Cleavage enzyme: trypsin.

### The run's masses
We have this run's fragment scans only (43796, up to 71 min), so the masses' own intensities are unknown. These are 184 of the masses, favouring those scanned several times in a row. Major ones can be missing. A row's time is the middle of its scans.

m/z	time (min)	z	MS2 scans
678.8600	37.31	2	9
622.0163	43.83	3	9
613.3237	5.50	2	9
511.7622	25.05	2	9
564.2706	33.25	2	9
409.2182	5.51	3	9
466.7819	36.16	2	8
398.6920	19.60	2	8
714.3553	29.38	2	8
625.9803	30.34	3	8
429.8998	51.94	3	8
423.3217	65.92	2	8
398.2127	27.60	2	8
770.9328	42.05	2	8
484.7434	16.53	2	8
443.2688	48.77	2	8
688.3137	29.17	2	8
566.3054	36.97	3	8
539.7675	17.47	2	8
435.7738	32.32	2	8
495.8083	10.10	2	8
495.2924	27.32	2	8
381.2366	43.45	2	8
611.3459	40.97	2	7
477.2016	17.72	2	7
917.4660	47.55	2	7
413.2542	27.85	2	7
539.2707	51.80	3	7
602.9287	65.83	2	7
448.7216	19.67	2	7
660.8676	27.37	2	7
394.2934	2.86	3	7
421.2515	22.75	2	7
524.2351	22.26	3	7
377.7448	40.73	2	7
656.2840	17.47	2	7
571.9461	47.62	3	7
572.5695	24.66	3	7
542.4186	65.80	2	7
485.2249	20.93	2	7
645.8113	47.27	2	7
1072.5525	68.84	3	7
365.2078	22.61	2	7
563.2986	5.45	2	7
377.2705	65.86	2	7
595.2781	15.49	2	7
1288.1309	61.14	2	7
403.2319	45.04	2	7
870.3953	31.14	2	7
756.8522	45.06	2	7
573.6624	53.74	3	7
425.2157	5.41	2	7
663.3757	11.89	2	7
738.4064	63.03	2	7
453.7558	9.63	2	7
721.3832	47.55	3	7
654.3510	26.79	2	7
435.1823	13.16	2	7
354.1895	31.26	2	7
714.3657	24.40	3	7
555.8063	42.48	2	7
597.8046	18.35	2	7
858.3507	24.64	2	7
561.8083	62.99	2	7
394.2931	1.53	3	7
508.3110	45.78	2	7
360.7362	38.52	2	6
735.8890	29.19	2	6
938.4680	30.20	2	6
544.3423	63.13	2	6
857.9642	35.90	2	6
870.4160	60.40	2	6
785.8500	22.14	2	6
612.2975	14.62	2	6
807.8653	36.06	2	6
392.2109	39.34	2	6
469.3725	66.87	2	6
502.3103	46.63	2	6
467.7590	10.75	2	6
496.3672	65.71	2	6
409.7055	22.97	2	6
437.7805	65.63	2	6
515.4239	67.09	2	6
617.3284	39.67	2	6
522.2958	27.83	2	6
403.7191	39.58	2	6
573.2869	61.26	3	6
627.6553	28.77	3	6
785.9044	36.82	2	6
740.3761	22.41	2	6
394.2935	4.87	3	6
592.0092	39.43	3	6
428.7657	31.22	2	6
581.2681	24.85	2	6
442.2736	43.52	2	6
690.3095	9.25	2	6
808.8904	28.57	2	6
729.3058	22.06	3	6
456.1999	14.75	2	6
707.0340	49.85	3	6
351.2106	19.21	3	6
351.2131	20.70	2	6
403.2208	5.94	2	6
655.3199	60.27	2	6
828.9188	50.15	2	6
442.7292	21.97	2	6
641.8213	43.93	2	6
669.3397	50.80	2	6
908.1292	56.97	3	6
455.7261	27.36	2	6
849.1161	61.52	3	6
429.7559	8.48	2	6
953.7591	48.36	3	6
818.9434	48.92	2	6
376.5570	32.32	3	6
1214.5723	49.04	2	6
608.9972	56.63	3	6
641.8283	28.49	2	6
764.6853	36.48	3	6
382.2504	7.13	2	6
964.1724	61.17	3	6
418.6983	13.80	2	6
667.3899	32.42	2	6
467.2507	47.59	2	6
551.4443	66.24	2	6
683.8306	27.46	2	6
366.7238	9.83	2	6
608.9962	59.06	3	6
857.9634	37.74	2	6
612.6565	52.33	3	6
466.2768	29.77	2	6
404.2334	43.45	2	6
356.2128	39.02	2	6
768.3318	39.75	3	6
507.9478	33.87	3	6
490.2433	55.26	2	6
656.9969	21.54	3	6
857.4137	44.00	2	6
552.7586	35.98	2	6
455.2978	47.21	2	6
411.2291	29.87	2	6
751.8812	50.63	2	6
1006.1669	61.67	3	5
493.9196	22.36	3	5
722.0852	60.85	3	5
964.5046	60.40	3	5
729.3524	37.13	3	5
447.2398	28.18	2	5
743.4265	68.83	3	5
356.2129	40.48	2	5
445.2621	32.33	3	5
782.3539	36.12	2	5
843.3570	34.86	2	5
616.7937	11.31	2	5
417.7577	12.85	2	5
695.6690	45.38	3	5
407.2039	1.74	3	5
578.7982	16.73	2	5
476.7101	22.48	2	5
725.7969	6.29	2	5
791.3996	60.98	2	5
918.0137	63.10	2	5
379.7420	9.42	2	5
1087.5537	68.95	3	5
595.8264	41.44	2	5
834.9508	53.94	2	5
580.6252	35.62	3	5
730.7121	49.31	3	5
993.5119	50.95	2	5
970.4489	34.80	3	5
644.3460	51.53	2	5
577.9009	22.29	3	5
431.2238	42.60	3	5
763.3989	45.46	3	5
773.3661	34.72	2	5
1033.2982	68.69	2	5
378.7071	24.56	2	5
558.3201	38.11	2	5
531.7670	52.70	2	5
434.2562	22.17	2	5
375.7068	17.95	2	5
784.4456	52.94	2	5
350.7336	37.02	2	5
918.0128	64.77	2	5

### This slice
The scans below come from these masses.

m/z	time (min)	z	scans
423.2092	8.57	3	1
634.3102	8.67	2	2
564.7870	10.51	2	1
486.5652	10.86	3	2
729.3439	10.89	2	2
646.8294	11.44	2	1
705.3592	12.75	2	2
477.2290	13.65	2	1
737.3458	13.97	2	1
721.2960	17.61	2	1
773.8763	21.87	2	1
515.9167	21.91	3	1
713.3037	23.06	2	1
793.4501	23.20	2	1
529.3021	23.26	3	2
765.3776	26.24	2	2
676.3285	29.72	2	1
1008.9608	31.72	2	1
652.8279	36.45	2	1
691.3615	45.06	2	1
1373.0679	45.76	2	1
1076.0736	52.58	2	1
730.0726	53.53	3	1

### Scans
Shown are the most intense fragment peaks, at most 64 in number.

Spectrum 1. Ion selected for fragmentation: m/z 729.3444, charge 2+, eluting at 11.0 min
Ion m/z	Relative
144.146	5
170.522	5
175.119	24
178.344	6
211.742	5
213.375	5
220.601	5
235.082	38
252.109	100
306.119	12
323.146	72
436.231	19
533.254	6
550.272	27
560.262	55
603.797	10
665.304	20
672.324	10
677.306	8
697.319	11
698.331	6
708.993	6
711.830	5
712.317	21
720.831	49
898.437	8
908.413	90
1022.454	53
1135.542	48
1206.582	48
Ions assigned:
y1: 175.119
b2-NH3: 235.082
b2: 252.109
b3-NH3: 306.119
b3: 323.146
b4: 436.231
b5-NH3: 533.254
b5: 550.272
y4: 560.262
y10^2: 603.797
y11^2: 672.324
y5: 697.319
precursor-NH3^2: 720.831
b8: 898.437
y7: 908.413
y8: 1022.454
y9: 1135.542
y10: 1206.582
ID: NHALNPNHPC[+57.0215]QR (almost certain, 99%)

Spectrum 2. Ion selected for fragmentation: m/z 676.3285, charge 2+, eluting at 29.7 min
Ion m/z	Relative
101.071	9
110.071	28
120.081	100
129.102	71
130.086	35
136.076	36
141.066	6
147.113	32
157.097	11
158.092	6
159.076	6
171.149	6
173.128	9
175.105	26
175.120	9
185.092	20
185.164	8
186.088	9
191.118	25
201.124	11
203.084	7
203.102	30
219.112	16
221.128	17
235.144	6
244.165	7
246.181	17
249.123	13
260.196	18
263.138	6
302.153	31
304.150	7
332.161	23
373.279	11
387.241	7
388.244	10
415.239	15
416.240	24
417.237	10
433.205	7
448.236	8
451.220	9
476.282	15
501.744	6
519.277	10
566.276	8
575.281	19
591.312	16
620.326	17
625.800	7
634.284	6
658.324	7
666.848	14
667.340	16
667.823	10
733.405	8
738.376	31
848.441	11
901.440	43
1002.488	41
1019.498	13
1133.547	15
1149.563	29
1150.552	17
Ions assigned:
immonium F: 120.081
y1-H2O: 129.102
y1-NH3: 130.086
y1: 147.113
a2: 191.118
b2: 219.112
y2: 246.181
y6-NH3^2: 302.153
y4: 448.236
y10-NH3^2: 501.744
y5: 519.277
y6: 620.326
precursor-NH3^2: 667.823
y7: 733.405
y8: 848.441
y10-NH3: 1002.488
y10: 1019.498
y11: 1133.547
ID: FANGNDLTASDVK (almost certain, 99%)

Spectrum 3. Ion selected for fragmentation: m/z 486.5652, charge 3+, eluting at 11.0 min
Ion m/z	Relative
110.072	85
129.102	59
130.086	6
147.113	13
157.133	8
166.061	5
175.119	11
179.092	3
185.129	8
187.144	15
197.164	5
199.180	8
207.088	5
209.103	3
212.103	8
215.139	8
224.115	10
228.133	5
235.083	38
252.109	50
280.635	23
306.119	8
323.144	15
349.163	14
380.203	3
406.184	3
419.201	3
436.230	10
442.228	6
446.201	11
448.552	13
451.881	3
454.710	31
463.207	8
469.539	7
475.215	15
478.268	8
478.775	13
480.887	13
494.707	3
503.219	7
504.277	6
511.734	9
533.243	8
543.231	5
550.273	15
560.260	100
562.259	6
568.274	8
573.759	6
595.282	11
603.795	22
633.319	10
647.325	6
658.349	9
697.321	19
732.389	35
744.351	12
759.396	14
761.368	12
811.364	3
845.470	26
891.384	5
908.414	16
Same neutral mass as scan 1, at another charge and at about the same time. The peaks in common include that scan's b3, b4, b5, y1, y4, y5, y7 and y10^2.
Ions assigned:
immonium H: 110.072
AL-CO internal: 157.133
y1: 175.119
AL internal: 185.129
HA internal: 209.103
NP internal: 212.103
a2: 224.115
LN internal: 228.133
b2-NH3: 235.083
b2: 252.109
y4^2: 280.635
b3-NH3: 306.119
b3: 323.144
y5^2: 349.163
y6^2: 406.184
b4-NH3: 419.201
b4: 436.230
y7-NH3^2: 446.201
y11^3: 448.552
y7^2: 454.710
y3: 463.207
precursor-NH3^3: 480.887
y8-NH3^2: 503.219
y8^2: 511.734
b5-NH3: 533.243
y4-NH3: 543.231
b5: 550.273
y4: 560.260
y9^2: 568.274
y10-NH3^2: 595.282
y10^2: 603.795
b6: 647.325
y5: 697.321
b7-NH3: 744.351
b7: 761.368
y6: 811.364
y7-NH3: 891.384
y7: 908.414
ID: NHALNPNHPC[+57.0215]QR (almost certain, 99%)

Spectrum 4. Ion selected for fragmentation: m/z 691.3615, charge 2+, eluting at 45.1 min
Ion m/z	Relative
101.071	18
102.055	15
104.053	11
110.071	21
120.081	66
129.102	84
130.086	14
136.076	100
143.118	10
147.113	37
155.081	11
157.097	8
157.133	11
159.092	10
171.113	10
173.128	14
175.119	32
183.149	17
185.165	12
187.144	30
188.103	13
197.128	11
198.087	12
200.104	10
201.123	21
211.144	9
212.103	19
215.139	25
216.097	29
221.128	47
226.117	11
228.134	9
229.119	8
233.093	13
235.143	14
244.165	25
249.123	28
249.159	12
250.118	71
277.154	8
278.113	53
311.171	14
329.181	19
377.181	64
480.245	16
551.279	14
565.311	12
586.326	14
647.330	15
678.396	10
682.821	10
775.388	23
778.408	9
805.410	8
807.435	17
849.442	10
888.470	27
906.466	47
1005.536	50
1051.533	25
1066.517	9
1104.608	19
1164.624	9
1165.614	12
Ions assigned:
immonium E: 102.055
immonium F: 120.081
y1-H2O: 129.102
y1-NH3: 130.086
immonium Y: 136.076
y1: 147.113
VG internal: 157.097
NI internal: 228.134
a2: 250.118
b2: 278.113
b3: 377.181
y4: 480.245
y5: 551.279
y7: 778.408
y8: 849.442
y9: 906.466
y10: 1005.536
y11: 1104.608
ID: NYVVGANIAGFEK (almost certain, 99%)

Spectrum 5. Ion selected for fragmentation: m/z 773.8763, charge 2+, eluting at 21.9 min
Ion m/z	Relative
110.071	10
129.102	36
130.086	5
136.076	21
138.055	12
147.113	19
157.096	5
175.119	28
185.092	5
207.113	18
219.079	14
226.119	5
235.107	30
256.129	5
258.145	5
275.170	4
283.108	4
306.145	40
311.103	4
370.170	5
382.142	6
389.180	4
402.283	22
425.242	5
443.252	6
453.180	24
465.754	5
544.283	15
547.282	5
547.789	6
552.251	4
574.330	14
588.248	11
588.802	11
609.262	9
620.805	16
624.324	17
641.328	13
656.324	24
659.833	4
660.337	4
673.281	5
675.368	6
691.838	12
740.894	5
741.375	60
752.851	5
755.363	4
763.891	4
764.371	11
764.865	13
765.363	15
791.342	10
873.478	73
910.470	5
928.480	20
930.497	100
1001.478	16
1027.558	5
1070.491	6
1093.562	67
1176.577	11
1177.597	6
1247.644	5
Ions assigned:
immonium Y: 136.076
y1: 175.119
a2: 207.113
AM[+15.9949] internal: 219.079
b2: 235.107
GPT internal: 256.129
b3: 306.145
M[+15.9949]Y internal: 311.103
AM[+15.9949]Y internal: 382.142
b4-CH4SO: 389.180
y3: 402.283
b4: 453.180
y9^2: 465.754
y10^2: 547.282
y10^2 M+1: 547.789
y5: 574.330
y11-CH4SO^2: 588.802
b6-CH4SO: 609.262
y11^2: 620.805
y12-CH4SO^2: 624.324
y12^2: 656.324
y13^2: 691.838
precursor-CH4SO^2: 741.375
precursor-H2O^2: 764.371
precursor-NH3^2: 764.865
precursor-NH3^2 M+1: 765.363
y8: 873.478
y9: 930.497
y10: 1093.562
y12-CH4SO: 1247.644
ID: YAAM[+15.9949]YGPTTGDKVR at M+1 (almost certain, 99%)

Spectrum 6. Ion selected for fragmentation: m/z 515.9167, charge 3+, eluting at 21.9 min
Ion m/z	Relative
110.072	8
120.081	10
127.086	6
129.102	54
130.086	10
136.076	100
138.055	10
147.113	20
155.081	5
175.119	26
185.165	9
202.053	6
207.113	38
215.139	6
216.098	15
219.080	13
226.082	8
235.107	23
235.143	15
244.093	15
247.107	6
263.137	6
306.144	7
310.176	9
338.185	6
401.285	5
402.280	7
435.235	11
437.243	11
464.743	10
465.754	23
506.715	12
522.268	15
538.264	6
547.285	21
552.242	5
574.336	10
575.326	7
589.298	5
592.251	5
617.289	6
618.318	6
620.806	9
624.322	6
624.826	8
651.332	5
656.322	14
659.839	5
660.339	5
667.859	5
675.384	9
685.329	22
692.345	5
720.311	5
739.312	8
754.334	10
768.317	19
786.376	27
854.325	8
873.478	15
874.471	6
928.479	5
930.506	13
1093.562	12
Ions assigned:
GP-CO internal: 127.086
immonium Y: 136.076
GP internal: 155.081
y1: 175.119
a2: 207.113
AM[+15.9949] internal: 219.080
b2: 235.107
b3: 306.144
y3: 402.280
y8^2: 437.243
y9^2: 465.754
y10^2: 547.285
b5-CH4SO: 552.242
y5: 574.336
y11^2: 620.806
y12-CH4SO^2: 624.322
y12-CH4SO^2 M+1: 624.826
y12^2: 656.322
y6: 675.384
y8: 873.478
y9: 930.506
y10: 1093.562
ID: YAAM[+15.9949]YGPTTGDKVR (almost certain, 99%)

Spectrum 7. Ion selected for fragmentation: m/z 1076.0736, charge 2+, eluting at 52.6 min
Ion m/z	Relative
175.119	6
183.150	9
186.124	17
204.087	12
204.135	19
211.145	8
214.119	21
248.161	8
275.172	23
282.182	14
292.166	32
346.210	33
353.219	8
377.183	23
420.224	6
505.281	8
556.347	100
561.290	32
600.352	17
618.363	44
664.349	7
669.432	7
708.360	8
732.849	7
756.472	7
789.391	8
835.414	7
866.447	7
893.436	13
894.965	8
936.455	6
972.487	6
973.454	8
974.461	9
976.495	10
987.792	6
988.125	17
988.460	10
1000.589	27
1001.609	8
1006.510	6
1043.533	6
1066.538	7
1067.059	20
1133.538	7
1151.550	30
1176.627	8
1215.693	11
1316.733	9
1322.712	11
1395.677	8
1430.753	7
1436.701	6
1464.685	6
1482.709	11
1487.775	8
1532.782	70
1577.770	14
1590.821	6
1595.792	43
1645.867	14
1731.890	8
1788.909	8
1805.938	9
Ions assigned:
a2: 186.124
b2: 214.119
y2: 248.161
b3: 377.183
b4: 505.281
y5: 561.290
b5-H2O: 600.352
b5: 618.363
y6: 708.360
y8: 893.436
precursor-NH3^2: 1067.059
y11: 1176.627
y14: 1532.782
y15: 1645.867
ID: NVYKLPC[+57.0215]VVAINAFPTDTK at M+1 (almost certain, 99%)

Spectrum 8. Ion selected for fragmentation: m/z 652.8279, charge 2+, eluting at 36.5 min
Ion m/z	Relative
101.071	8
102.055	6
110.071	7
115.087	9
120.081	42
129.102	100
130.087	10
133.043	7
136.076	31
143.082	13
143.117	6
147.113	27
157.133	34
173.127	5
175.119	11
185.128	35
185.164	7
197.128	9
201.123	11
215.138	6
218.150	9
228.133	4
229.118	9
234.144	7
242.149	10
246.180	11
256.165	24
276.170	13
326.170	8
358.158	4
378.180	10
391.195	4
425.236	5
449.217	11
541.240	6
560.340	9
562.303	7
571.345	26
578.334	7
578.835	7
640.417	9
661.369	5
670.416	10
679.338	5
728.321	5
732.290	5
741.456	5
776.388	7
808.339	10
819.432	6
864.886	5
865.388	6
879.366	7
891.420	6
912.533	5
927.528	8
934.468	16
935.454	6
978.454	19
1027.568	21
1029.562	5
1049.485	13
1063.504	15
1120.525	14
Ions assigned:
immonium Q: 101.071
immonium E: 102.055
a2: 115.087
y1-H2O: 129.102
y1-NH3: 130.087
immonium C(cam): 133.043
b2: 143.082
y1: 147.113
y2-NH3: 201.123
y2: 218.150
b3: 242.149
y5: 560.340
y7: 819.432
y8: 934.468
y9: 1063.504
ID: AAVEDC[+57.0215]VTQLAK (almost certain, 99%)

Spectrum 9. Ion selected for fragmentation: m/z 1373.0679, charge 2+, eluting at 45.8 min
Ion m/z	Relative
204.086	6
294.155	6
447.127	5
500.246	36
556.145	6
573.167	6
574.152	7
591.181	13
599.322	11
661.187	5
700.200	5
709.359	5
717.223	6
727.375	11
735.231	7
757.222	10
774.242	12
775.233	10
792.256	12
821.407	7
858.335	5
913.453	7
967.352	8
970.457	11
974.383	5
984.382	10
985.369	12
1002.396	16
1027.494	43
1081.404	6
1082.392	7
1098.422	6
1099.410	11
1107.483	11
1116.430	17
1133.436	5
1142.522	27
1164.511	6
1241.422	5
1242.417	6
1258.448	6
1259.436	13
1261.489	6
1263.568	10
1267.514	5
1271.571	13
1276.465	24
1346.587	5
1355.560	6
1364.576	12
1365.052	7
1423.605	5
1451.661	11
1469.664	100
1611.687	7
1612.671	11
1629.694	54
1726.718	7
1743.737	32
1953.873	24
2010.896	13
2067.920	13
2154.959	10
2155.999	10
Ions assigned:
VHG internal: 294.155
C[+57.0215]NGD internal: 447.127
y5: 500.246
b6-H2O: 573.167
b6-NH3: 574.152
b6: 591.181
b7-NH3: 661.187
y7-H2O: 709.359
b8-H2O: 717.223
y7: 727.375
b8: 735.231
b9-H2O: 774.242
b9-NH3: 775.233
b9: 792.256
y8: 913.453
b11-H2O: 984.382
b11-NH3: 985.369
b11: 1002.396
y10: 1027.494
b12-H2O: 1098.422
b12-NH3: 1099.410
b12: 1116.430
y11: 1142.522
b13-H2O: 1258.448
b13-NH3: 1259.436
y12: 1271.571
b13: 1276.465
y14-H2O: 1451.661
y14: 1469.664
y15-H2O: 1611.687
y15-NH3: 1612.671
y15: 1629.694
y16-NH3: 1726.718
y16: 1743.737
y18: 1953.873
y19: 2010.896
y20: 2067.920
y21: 2154.959
ID: SGC[+57.0215]NGDSGGPLNC[+57.0215]PTEDGGWQVHGVTS (almost certain, 99%)

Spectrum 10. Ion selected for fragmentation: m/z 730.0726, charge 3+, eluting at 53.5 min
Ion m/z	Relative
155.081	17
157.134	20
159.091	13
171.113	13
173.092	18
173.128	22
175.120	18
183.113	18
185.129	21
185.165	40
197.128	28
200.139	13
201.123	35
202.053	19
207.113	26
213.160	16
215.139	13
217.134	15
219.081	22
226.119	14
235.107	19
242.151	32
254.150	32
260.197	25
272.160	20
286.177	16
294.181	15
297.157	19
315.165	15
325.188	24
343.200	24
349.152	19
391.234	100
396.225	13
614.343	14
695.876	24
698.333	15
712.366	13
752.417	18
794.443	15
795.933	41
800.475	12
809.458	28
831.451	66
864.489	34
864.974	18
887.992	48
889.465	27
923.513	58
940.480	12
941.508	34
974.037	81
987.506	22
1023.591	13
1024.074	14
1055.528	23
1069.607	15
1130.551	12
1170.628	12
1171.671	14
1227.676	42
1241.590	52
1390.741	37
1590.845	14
Ions assigned:
b3: 242.151
AVT-H2O internal: 254.150
y2: 260.197
AVT internal: 272.160
TAL internal: 286.177
b4-H2O: 325.188
b4: 343.200
b5-H2O: 396.225
y11^2: 614.343
y12^2: 695.876
y13^2: 752.417
y7: 794.443
y14^2: 795.933
y15^2: 831.451
y16^2: 887.992
y17^2: 923.513
y8: 941.508
y18^2: 974.037
y9: 1069.607
y11: 1227.676
y12: 1390.741
y14: 1590.845
ID: AAVTALASLYGTKFNYGSIIK (almost certain, 99%)

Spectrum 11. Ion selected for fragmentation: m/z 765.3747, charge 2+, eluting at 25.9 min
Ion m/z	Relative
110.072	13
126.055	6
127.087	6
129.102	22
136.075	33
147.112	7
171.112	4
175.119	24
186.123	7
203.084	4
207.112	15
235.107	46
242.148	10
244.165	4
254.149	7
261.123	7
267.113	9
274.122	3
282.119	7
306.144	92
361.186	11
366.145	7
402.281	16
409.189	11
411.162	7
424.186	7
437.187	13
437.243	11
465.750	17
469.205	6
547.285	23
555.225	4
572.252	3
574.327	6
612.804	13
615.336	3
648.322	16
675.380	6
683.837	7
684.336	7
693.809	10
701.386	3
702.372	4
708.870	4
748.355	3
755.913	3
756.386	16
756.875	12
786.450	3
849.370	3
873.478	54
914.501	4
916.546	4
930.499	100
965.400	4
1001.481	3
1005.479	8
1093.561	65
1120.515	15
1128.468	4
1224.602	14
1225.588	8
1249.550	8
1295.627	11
Against scan 6, the neutral mass is about 15.99 Da lighter. Recurring here: that scan's y5, y6, y8, y8^2, y9, y9^2, y10 and y10^2. Moved by the same mass, divided by the ion's charge: that scan's y11^2 to 612.804, y12^2 to 648.322.
Ions assigned:
immonium Y: 136.075
y1: 175.119
AM internal: 203.084
a2: 207.112
b2: 235.107
AAM internal: 274.122
b3: 306.144
AMY internal: 366.145
y3: 402.281
a4: 409.189
b4: 437.187
y8^2: 437.243
y9^2: 465.750
y10^2: 547.285
y5: 574.327
y11^2: 612.804
y12^2: 648.322
y6: 675.380
y13^2: 683.837
y13^2 M+1: 684.336
y8: 873.478
y9: 930.499
y10: 1093.561
b11: 1128.468
y11: 1224.602
y12: 1295.627
ID: YAAMYGPTTGDKVR (almost certain, 99%)

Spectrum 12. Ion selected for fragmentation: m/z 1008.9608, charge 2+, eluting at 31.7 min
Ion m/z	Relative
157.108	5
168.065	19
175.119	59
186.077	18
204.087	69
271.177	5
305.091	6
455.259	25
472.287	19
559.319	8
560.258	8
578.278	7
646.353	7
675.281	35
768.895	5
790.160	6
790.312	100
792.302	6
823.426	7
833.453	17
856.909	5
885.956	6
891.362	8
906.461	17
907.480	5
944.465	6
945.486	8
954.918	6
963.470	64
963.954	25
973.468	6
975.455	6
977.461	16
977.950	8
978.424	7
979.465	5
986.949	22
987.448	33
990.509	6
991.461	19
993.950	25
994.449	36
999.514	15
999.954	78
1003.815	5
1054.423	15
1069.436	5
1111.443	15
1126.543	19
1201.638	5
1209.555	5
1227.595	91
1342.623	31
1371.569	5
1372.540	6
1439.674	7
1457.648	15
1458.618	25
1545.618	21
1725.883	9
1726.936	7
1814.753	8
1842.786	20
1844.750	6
Ions assigned:
y1-H2O: 157.108
y1: 175.119
y2-NH3: 271.177
b3: 305.091
y4-NH3: 455.259
y4: 472.287
y5: 559.319
b5: 560.258
y6: 646.353
b6: 675.281
b7: 790.312
y15^2: 856.909
b8: 891.362
y8: 906.461
y9-H2O: 945.486
precursor-H2O^2: 999.954
b9: 1054.423
b10: 1111.443
y10: 1126.543
y11: 1227.595
y12: 1342.623
b12: 1371.569
y13: 1457.648
b14: 1545.618
b17: 1842.786
ID: SGC[+57.0215]VRDDTYGPYSSPSLR (almost certain, 99%)

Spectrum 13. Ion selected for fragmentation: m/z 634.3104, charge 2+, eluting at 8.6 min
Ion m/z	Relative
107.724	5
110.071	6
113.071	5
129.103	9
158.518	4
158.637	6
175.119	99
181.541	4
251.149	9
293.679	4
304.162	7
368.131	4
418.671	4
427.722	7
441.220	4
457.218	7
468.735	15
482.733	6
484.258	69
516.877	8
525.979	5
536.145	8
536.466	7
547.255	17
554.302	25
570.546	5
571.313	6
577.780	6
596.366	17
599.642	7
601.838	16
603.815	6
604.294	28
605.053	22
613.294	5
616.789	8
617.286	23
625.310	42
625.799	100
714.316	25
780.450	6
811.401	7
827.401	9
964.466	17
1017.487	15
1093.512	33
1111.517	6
Ions assigned:
immonium H: 110.071
y1: 175.119
LH internal: 251.149
y2: 304.162
y3: 441.220
b5: 457.218
b9^2: 482.733
y7^2: 484.258
b10^2: 547.255
y4: 554.302
precursor-H2O^2: 625.310
precursor-NH3^2: 625.799
b7: 714.316
y6: 811.401
b8: 827.401
b9: 964.466
b10: 1093.512
ID: AGGDRQELHER (almost certain, 99%)

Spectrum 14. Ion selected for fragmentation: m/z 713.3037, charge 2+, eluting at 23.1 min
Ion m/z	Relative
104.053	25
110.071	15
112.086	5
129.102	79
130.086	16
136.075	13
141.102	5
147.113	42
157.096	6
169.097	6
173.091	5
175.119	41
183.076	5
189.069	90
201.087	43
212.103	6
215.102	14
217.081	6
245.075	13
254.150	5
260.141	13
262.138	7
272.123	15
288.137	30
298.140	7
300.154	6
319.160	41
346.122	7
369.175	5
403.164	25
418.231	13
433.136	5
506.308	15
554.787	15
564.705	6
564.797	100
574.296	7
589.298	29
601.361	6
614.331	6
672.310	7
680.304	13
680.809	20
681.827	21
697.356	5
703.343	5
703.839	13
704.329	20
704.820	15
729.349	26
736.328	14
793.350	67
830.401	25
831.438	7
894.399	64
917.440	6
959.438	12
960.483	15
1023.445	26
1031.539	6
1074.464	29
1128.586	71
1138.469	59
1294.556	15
Ions assigned:
immonium M: 104.053
y1-H2O: 129.102
y1-NH3: 130.086
y1: 147.113
GV internal: 157.096
b2: 189.069
VD internal: 215.102
DE-CO internal: 217.081
DE internal: 245.075
a3: 260.141
y2: 262.138
GVD internal: 272.123
b3: 288.137
y3: 319.160
DET internal: 346.122
b4: 403.164
y4: 418.231
y6: 589.298
y8-CH4SO: 729.349
y7: 736.328
y8: 793.350
y9-CH4SO: 830.401
y9: 894.399
y10-CH4SO: 959.438
y10: 1023.445
y11-CH4SO: 1074.464
y11: 1138.469
y13: 1294.556
ID: MGVDETGM[+15.9949]GNVGDK (almost certain, 99%)

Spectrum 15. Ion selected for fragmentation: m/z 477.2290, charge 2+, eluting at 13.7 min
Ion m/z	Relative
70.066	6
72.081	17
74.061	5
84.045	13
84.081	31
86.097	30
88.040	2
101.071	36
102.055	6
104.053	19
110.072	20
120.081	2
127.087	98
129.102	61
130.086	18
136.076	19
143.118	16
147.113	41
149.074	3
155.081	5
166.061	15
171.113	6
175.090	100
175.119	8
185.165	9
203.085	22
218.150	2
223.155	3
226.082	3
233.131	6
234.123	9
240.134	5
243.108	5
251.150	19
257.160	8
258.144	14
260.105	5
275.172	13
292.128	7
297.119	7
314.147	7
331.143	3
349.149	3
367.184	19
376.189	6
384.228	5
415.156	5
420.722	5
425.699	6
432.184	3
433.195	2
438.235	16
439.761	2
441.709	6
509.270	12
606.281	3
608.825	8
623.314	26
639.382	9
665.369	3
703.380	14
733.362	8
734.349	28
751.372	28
Ions assigned:
immonium Q-NH3: 84.045
immonium K-NH3: 84.081
immonium Q: 101.071
immonium M: 104.053
y1-H2O: 129.102
y1-NH3: 130.086
immonium Y: 136.076
y1: 147.113
a2: 175.090
b2: 203.085
y2-H2O: 257.160
y2-NH3: 258.144
y2: 275.172
QNA internal: 314.147
b3: 331.143
NAY internal: 349.149
y6^2: 376.189
y7-NH3^2: 433.195
y3: 438.235
y7^2: 441.709
y4: 509.270
y5-NH3: 606.281
y5: 623.314
y6-NH3: 734.349
y6: 751.372
ID: AMQNAYQK (almost certain, 99%)

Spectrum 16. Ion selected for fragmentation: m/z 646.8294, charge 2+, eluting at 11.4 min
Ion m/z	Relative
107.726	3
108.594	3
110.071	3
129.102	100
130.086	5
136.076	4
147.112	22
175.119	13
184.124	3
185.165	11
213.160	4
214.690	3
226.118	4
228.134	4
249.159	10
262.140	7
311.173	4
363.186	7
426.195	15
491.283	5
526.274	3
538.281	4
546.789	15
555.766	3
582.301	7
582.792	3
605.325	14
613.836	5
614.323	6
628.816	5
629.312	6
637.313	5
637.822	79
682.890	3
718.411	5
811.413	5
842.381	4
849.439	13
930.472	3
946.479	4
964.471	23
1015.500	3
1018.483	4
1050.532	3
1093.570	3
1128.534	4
Ions assigned:
y1-H2O: 129.102
y1-NH3: 130.086
y1: 147.112
IN internal: 228.134
y2: 262.140
b3-H2O: 311.173
y3: 363.186
b4-H2O: 426.195
y4: 491.283
y9-NH3^2: 538.281
y9^2: 546.789
y10^2: 582.301
y5: 605.325
precursor-H2O^2: 637.822
y6: 718.411
y7: 849.439
b8: 930.472
y8-H2O: 946.479
y8: 964.471
b10-H2O: 1128.534
ID: EAKDMINKTDK (almost certain, 99%)

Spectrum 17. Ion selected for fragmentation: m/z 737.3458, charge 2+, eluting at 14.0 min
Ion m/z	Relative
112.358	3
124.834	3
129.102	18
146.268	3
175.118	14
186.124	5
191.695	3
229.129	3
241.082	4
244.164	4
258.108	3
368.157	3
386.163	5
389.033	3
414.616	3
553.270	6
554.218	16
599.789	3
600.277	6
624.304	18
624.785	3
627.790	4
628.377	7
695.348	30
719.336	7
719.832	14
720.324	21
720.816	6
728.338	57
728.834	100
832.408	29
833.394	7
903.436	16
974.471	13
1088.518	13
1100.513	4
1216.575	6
Ions assigned: nothing assigned
ID: unknown

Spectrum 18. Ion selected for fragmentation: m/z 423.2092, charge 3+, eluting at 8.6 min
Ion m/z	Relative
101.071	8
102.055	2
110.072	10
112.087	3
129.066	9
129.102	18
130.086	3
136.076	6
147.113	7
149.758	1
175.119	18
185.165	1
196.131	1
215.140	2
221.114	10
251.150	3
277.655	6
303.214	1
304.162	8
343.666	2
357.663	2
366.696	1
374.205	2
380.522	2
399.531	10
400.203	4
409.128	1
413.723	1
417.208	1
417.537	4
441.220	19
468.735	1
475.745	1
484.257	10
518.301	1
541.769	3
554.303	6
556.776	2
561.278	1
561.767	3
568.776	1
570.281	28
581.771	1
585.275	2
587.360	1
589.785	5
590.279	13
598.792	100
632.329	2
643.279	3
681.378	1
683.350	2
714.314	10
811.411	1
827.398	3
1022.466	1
The same neutral mass as scan 13, at another charge and at about the same time. Recurring here: scan 13's b7, b8, y1, y2, y3, y4, y6 and y7^2.
Ions assigned:
a2: 101.071
immonium E: 102.055
immonium H: 110.072
immonium R-NH3: 112.087
b2: 129.066
y1: 175.119
y3^2: 221.114
LH internal: 251.150
y4^2: 277.655
y2: 304.162
b7^2: 357.663
y9^3: 380.522
y10^3: 399.531
precursor-H2O^3: 417.208
precursor-NH3^3: 417.537
y3: 441.220
y7-NH3^2: 475.745
y7^2: 484.257
y8^2: 541.769
y4: 554.303
y9-H2O^2: 561.278
y9-NH3^2: 561.767
y9^2: 570.281
b6: 585.275
y10-H2O^2: 589.785
y10-NH3^2: 590.279
y10^2: 598.792
y5: 683.350
b7: 714.314
y6: 811.411
b8: 827.398
ID: AGGDRQELHER (almost certain, 99%)

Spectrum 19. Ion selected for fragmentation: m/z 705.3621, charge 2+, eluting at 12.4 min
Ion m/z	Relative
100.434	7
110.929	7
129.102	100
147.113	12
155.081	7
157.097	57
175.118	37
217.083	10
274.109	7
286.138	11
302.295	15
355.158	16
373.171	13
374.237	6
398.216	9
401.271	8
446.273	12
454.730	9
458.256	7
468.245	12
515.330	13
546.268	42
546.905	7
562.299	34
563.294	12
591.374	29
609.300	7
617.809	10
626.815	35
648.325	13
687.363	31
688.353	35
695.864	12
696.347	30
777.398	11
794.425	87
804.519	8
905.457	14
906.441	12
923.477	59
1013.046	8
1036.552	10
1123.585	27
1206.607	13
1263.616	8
Ions assigned:
a2: 129.102
y1: 147.113
b2: 157.097
ES internal: 217.083
b3: 286.138
b4-H2O: 355.158
b4: 373.171
y4: 446.273
b5-H2O: 468.245
y10^2: 562.299
y11-H2O^2: 617.809
y11^2: 626.815
PNHGNK internal: 648.325
precursor-H2O^2: 695.864
precursor-NH3^2: 696.347
y7-NH3: 777.398
y7: 794.425
y8-H2O: 905.457
y8-NH3: 906.441
y8: 923.477
y9: 1036.552
y10: 1123.585
ID: GVESIEPNHGNKK at M+1 (almost certain, 99%)

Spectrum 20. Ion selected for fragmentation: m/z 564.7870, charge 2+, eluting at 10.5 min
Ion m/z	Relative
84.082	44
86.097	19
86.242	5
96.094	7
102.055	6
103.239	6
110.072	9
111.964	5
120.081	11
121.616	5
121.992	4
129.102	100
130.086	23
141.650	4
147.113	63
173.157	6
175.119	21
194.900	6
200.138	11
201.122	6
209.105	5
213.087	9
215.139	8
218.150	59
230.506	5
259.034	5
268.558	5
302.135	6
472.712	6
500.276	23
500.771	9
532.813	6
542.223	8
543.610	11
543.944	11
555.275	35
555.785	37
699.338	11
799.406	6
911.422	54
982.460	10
Ions assigned: nothing assigned
ID: not identified

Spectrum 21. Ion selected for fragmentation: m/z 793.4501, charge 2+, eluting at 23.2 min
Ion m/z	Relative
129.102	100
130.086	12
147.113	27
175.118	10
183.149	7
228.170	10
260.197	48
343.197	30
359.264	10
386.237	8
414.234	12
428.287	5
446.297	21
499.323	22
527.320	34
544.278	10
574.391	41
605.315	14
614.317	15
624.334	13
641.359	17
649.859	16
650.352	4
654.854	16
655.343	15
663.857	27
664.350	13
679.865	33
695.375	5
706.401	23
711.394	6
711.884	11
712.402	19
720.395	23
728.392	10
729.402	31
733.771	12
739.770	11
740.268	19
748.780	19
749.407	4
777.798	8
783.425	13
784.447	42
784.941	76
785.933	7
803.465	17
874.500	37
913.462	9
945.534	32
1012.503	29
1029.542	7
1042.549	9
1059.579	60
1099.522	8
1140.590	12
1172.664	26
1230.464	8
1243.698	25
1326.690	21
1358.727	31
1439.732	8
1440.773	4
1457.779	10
Ions assigned:
y1-H2O: 129.102
y1-NH3: 130.086
y1: 147.113
b2: 228.170
y2: 260.197
b3: 343.197
y3: 359.264
a4: 386.237
b4: 414.234
y4-H2O: 428.287
y4: 446.297
a5: 499.323
b5: 527.320
y5: 574.391
b12-H2O^2: 605.315
b12^2: 614.317
b6-NH3: 624.334
b6: 641.359
b13-H2O^2: 654.854
b13-NH3^2: 655.343
b13^2: 663.857
y13^2: 679.865
b7-NH3: 695.375
b14-H2O^2: 711.394
b14-NH3^2: 711.884
b7: 712.402
b14^2: 720.395
y14^2: 729.402
precursor-H2O^2: 784.447
precursor-NH3^2: 784.941
y7: 803.465
y8: 874.500
y9: 945.534
b10: 1012.503
y10-NH3: 1042.549
y10: 1059.579
b11: 1140.590
y11: 1172.664
y12: 1243.698
b13: 1326.690
y13: 1358.727
y14-NH3: 1440.773
y14: 1457.779
ID: KVDALNAANDKSVIK (almost certain, 99%)

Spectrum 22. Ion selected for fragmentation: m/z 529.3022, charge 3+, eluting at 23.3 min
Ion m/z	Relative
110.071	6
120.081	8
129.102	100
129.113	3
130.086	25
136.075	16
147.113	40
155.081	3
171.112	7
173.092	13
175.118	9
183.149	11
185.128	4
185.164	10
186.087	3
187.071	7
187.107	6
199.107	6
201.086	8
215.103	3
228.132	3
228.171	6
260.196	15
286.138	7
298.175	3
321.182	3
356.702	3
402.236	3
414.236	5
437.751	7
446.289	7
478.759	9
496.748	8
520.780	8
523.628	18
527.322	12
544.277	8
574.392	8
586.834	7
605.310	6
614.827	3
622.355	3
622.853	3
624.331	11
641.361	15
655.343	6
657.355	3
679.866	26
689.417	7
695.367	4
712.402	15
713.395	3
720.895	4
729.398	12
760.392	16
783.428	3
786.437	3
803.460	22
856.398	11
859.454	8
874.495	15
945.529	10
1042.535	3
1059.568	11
The same neutral mass as scan 21, in a different charge state and at about the same time. Recurring here: that scan's y4, y5, y7, y8, y9, y10, y13^2 and y14^2.
Ions assigned:
y1-H2O: 129.102
y1-NH3: 130.086
y1: 147.113
AL internal: 185.128
NA internal: 186.087
DA internal: 187.071
SV internal: 187.107
b4-NH3^2: 199.107
VD internal: 215.103
LN internal: 228.132
b2: 228.171
y2: 260.196
VDA internal: 286.138
b6^2: 321.182
b7^2: 356.702
y7^2: 402.236
b4: 414.236
y8^2: 437.751
y4: 446.289
precursor-NH3^3: 523.628
b5: 527.322
y5: 574.392
y11^2: 586.834
b12-H2O^2: 605.310
y12^2: 622.355
y12^2 M+1: 622.853
b6-NH3: 624.331
b6: 641.361
b13-NH3^2: 655.343
y13^2: 679.866
y6: 689.417
b7-NH3: 695.367
b7: 712.402
y14-NH3^2: 720.895
y14^2: 729.398
b8: 783.428
y7-NH3: 786.437
y7: 803.460
y8: 874.495
y9: 945.529
y10-NH3: 1042.535
y10: 1059.568
ID: KVDALNAANDKSVIK (almost certain, 99%)

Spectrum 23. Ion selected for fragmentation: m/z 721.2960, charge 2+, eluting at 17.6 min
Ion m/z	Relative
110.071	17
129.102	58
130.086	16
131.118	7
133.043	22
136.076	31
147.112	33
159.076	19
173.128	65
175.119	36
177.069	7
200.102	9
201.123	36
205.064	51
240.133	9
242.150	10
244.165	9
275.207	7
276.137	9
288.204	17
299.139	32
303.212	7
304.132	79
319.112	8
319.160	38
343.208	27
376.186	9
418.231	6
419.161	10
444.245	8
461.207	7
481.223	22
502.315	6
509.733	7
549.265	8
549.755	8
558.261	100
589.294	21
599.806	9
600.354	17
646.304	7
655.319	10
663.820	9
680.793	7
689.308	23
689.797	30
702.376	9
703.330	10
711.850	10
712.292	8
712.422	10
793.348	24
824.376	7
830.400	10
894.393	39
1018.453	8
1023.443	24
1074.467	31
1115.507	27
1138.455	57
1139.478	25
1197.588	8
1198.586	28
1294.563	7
Relative to scan 14, this peptide measures about 15.98 Da heavier. Recurring here: scan 14's y3, y4, y6, y8, y9, y10, y11 and y13.
Ions assigned:
y1-H2O: 129.102
y1-NH3: 130.086
y1: 147.112
a2: 177.069
b2: 205.064
b3-CH4SO: 240.133
a3: 276.137
b3: 304.132
y3: 319.160
y4: 418.231
b4: 419.161
y6: 589.294
precursor-H2O^2: 712.292
y8: 793.348
y9-CH4SO: 830.400
y9: 894.393
y10: 1023.443
y11-CH4SO: 1074.467
y11: 1138.455
y13: 1294.563
ID: M[+15.9949]GVDETGM[+15.9949]GNVGDK (highly likely, 90%)

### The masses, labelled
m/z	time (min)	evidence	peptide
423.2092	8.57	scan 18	AGGDRQELHER
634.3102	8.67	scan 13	AGGDRQELHER
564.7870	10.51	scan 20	no label
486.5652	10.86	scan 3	NHALNPNHPC[+57.0215]QR
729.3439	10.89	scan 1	NHALNPNHPC[+57.0215]QR
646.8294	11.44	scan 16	EAKDMINKTDK
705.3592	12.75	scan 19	GVESIEPNHGNKK at M+1
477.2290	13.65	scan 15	AMQNAYQK
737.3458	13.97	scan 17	no label
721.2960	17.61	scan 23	M[+15.9949]GVDETGM[+15.9949]GNVGDK
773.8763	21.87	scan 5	YAAM[+15.9949]YGPTTGDKVR at M+1
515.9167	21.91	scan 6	YAAM[+15.9949]YGPTTGDKVR
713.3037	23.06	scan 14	MGVDETGM[+15.9949]GNVGDK
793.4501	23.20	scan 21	KVDALNAANDKSVIK
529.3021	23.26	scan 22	KVDALNAANDKSVIK
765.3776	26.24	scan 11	YAAMYGPTTGDKVR
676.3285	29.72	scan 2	FANGNDLTASDVK
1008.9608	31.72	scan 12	SGC[+57.0215]VRDDTYGPYSSPSLR
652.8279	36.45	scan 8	AAVEDC[+57.0215]VTQLAK
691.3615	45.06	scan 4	NYVVGANIAGFEK
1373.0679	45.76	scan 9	SGC[+57.0215]NGDSGGPLNC[+57.0215]PTEDGGWQVHGVTS
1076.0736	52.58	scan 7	NVYKLPC[+57.0215]VVAINAFPTDTK at M+1
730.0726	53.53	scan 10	AAVTALASLYGTKFNYGSIIK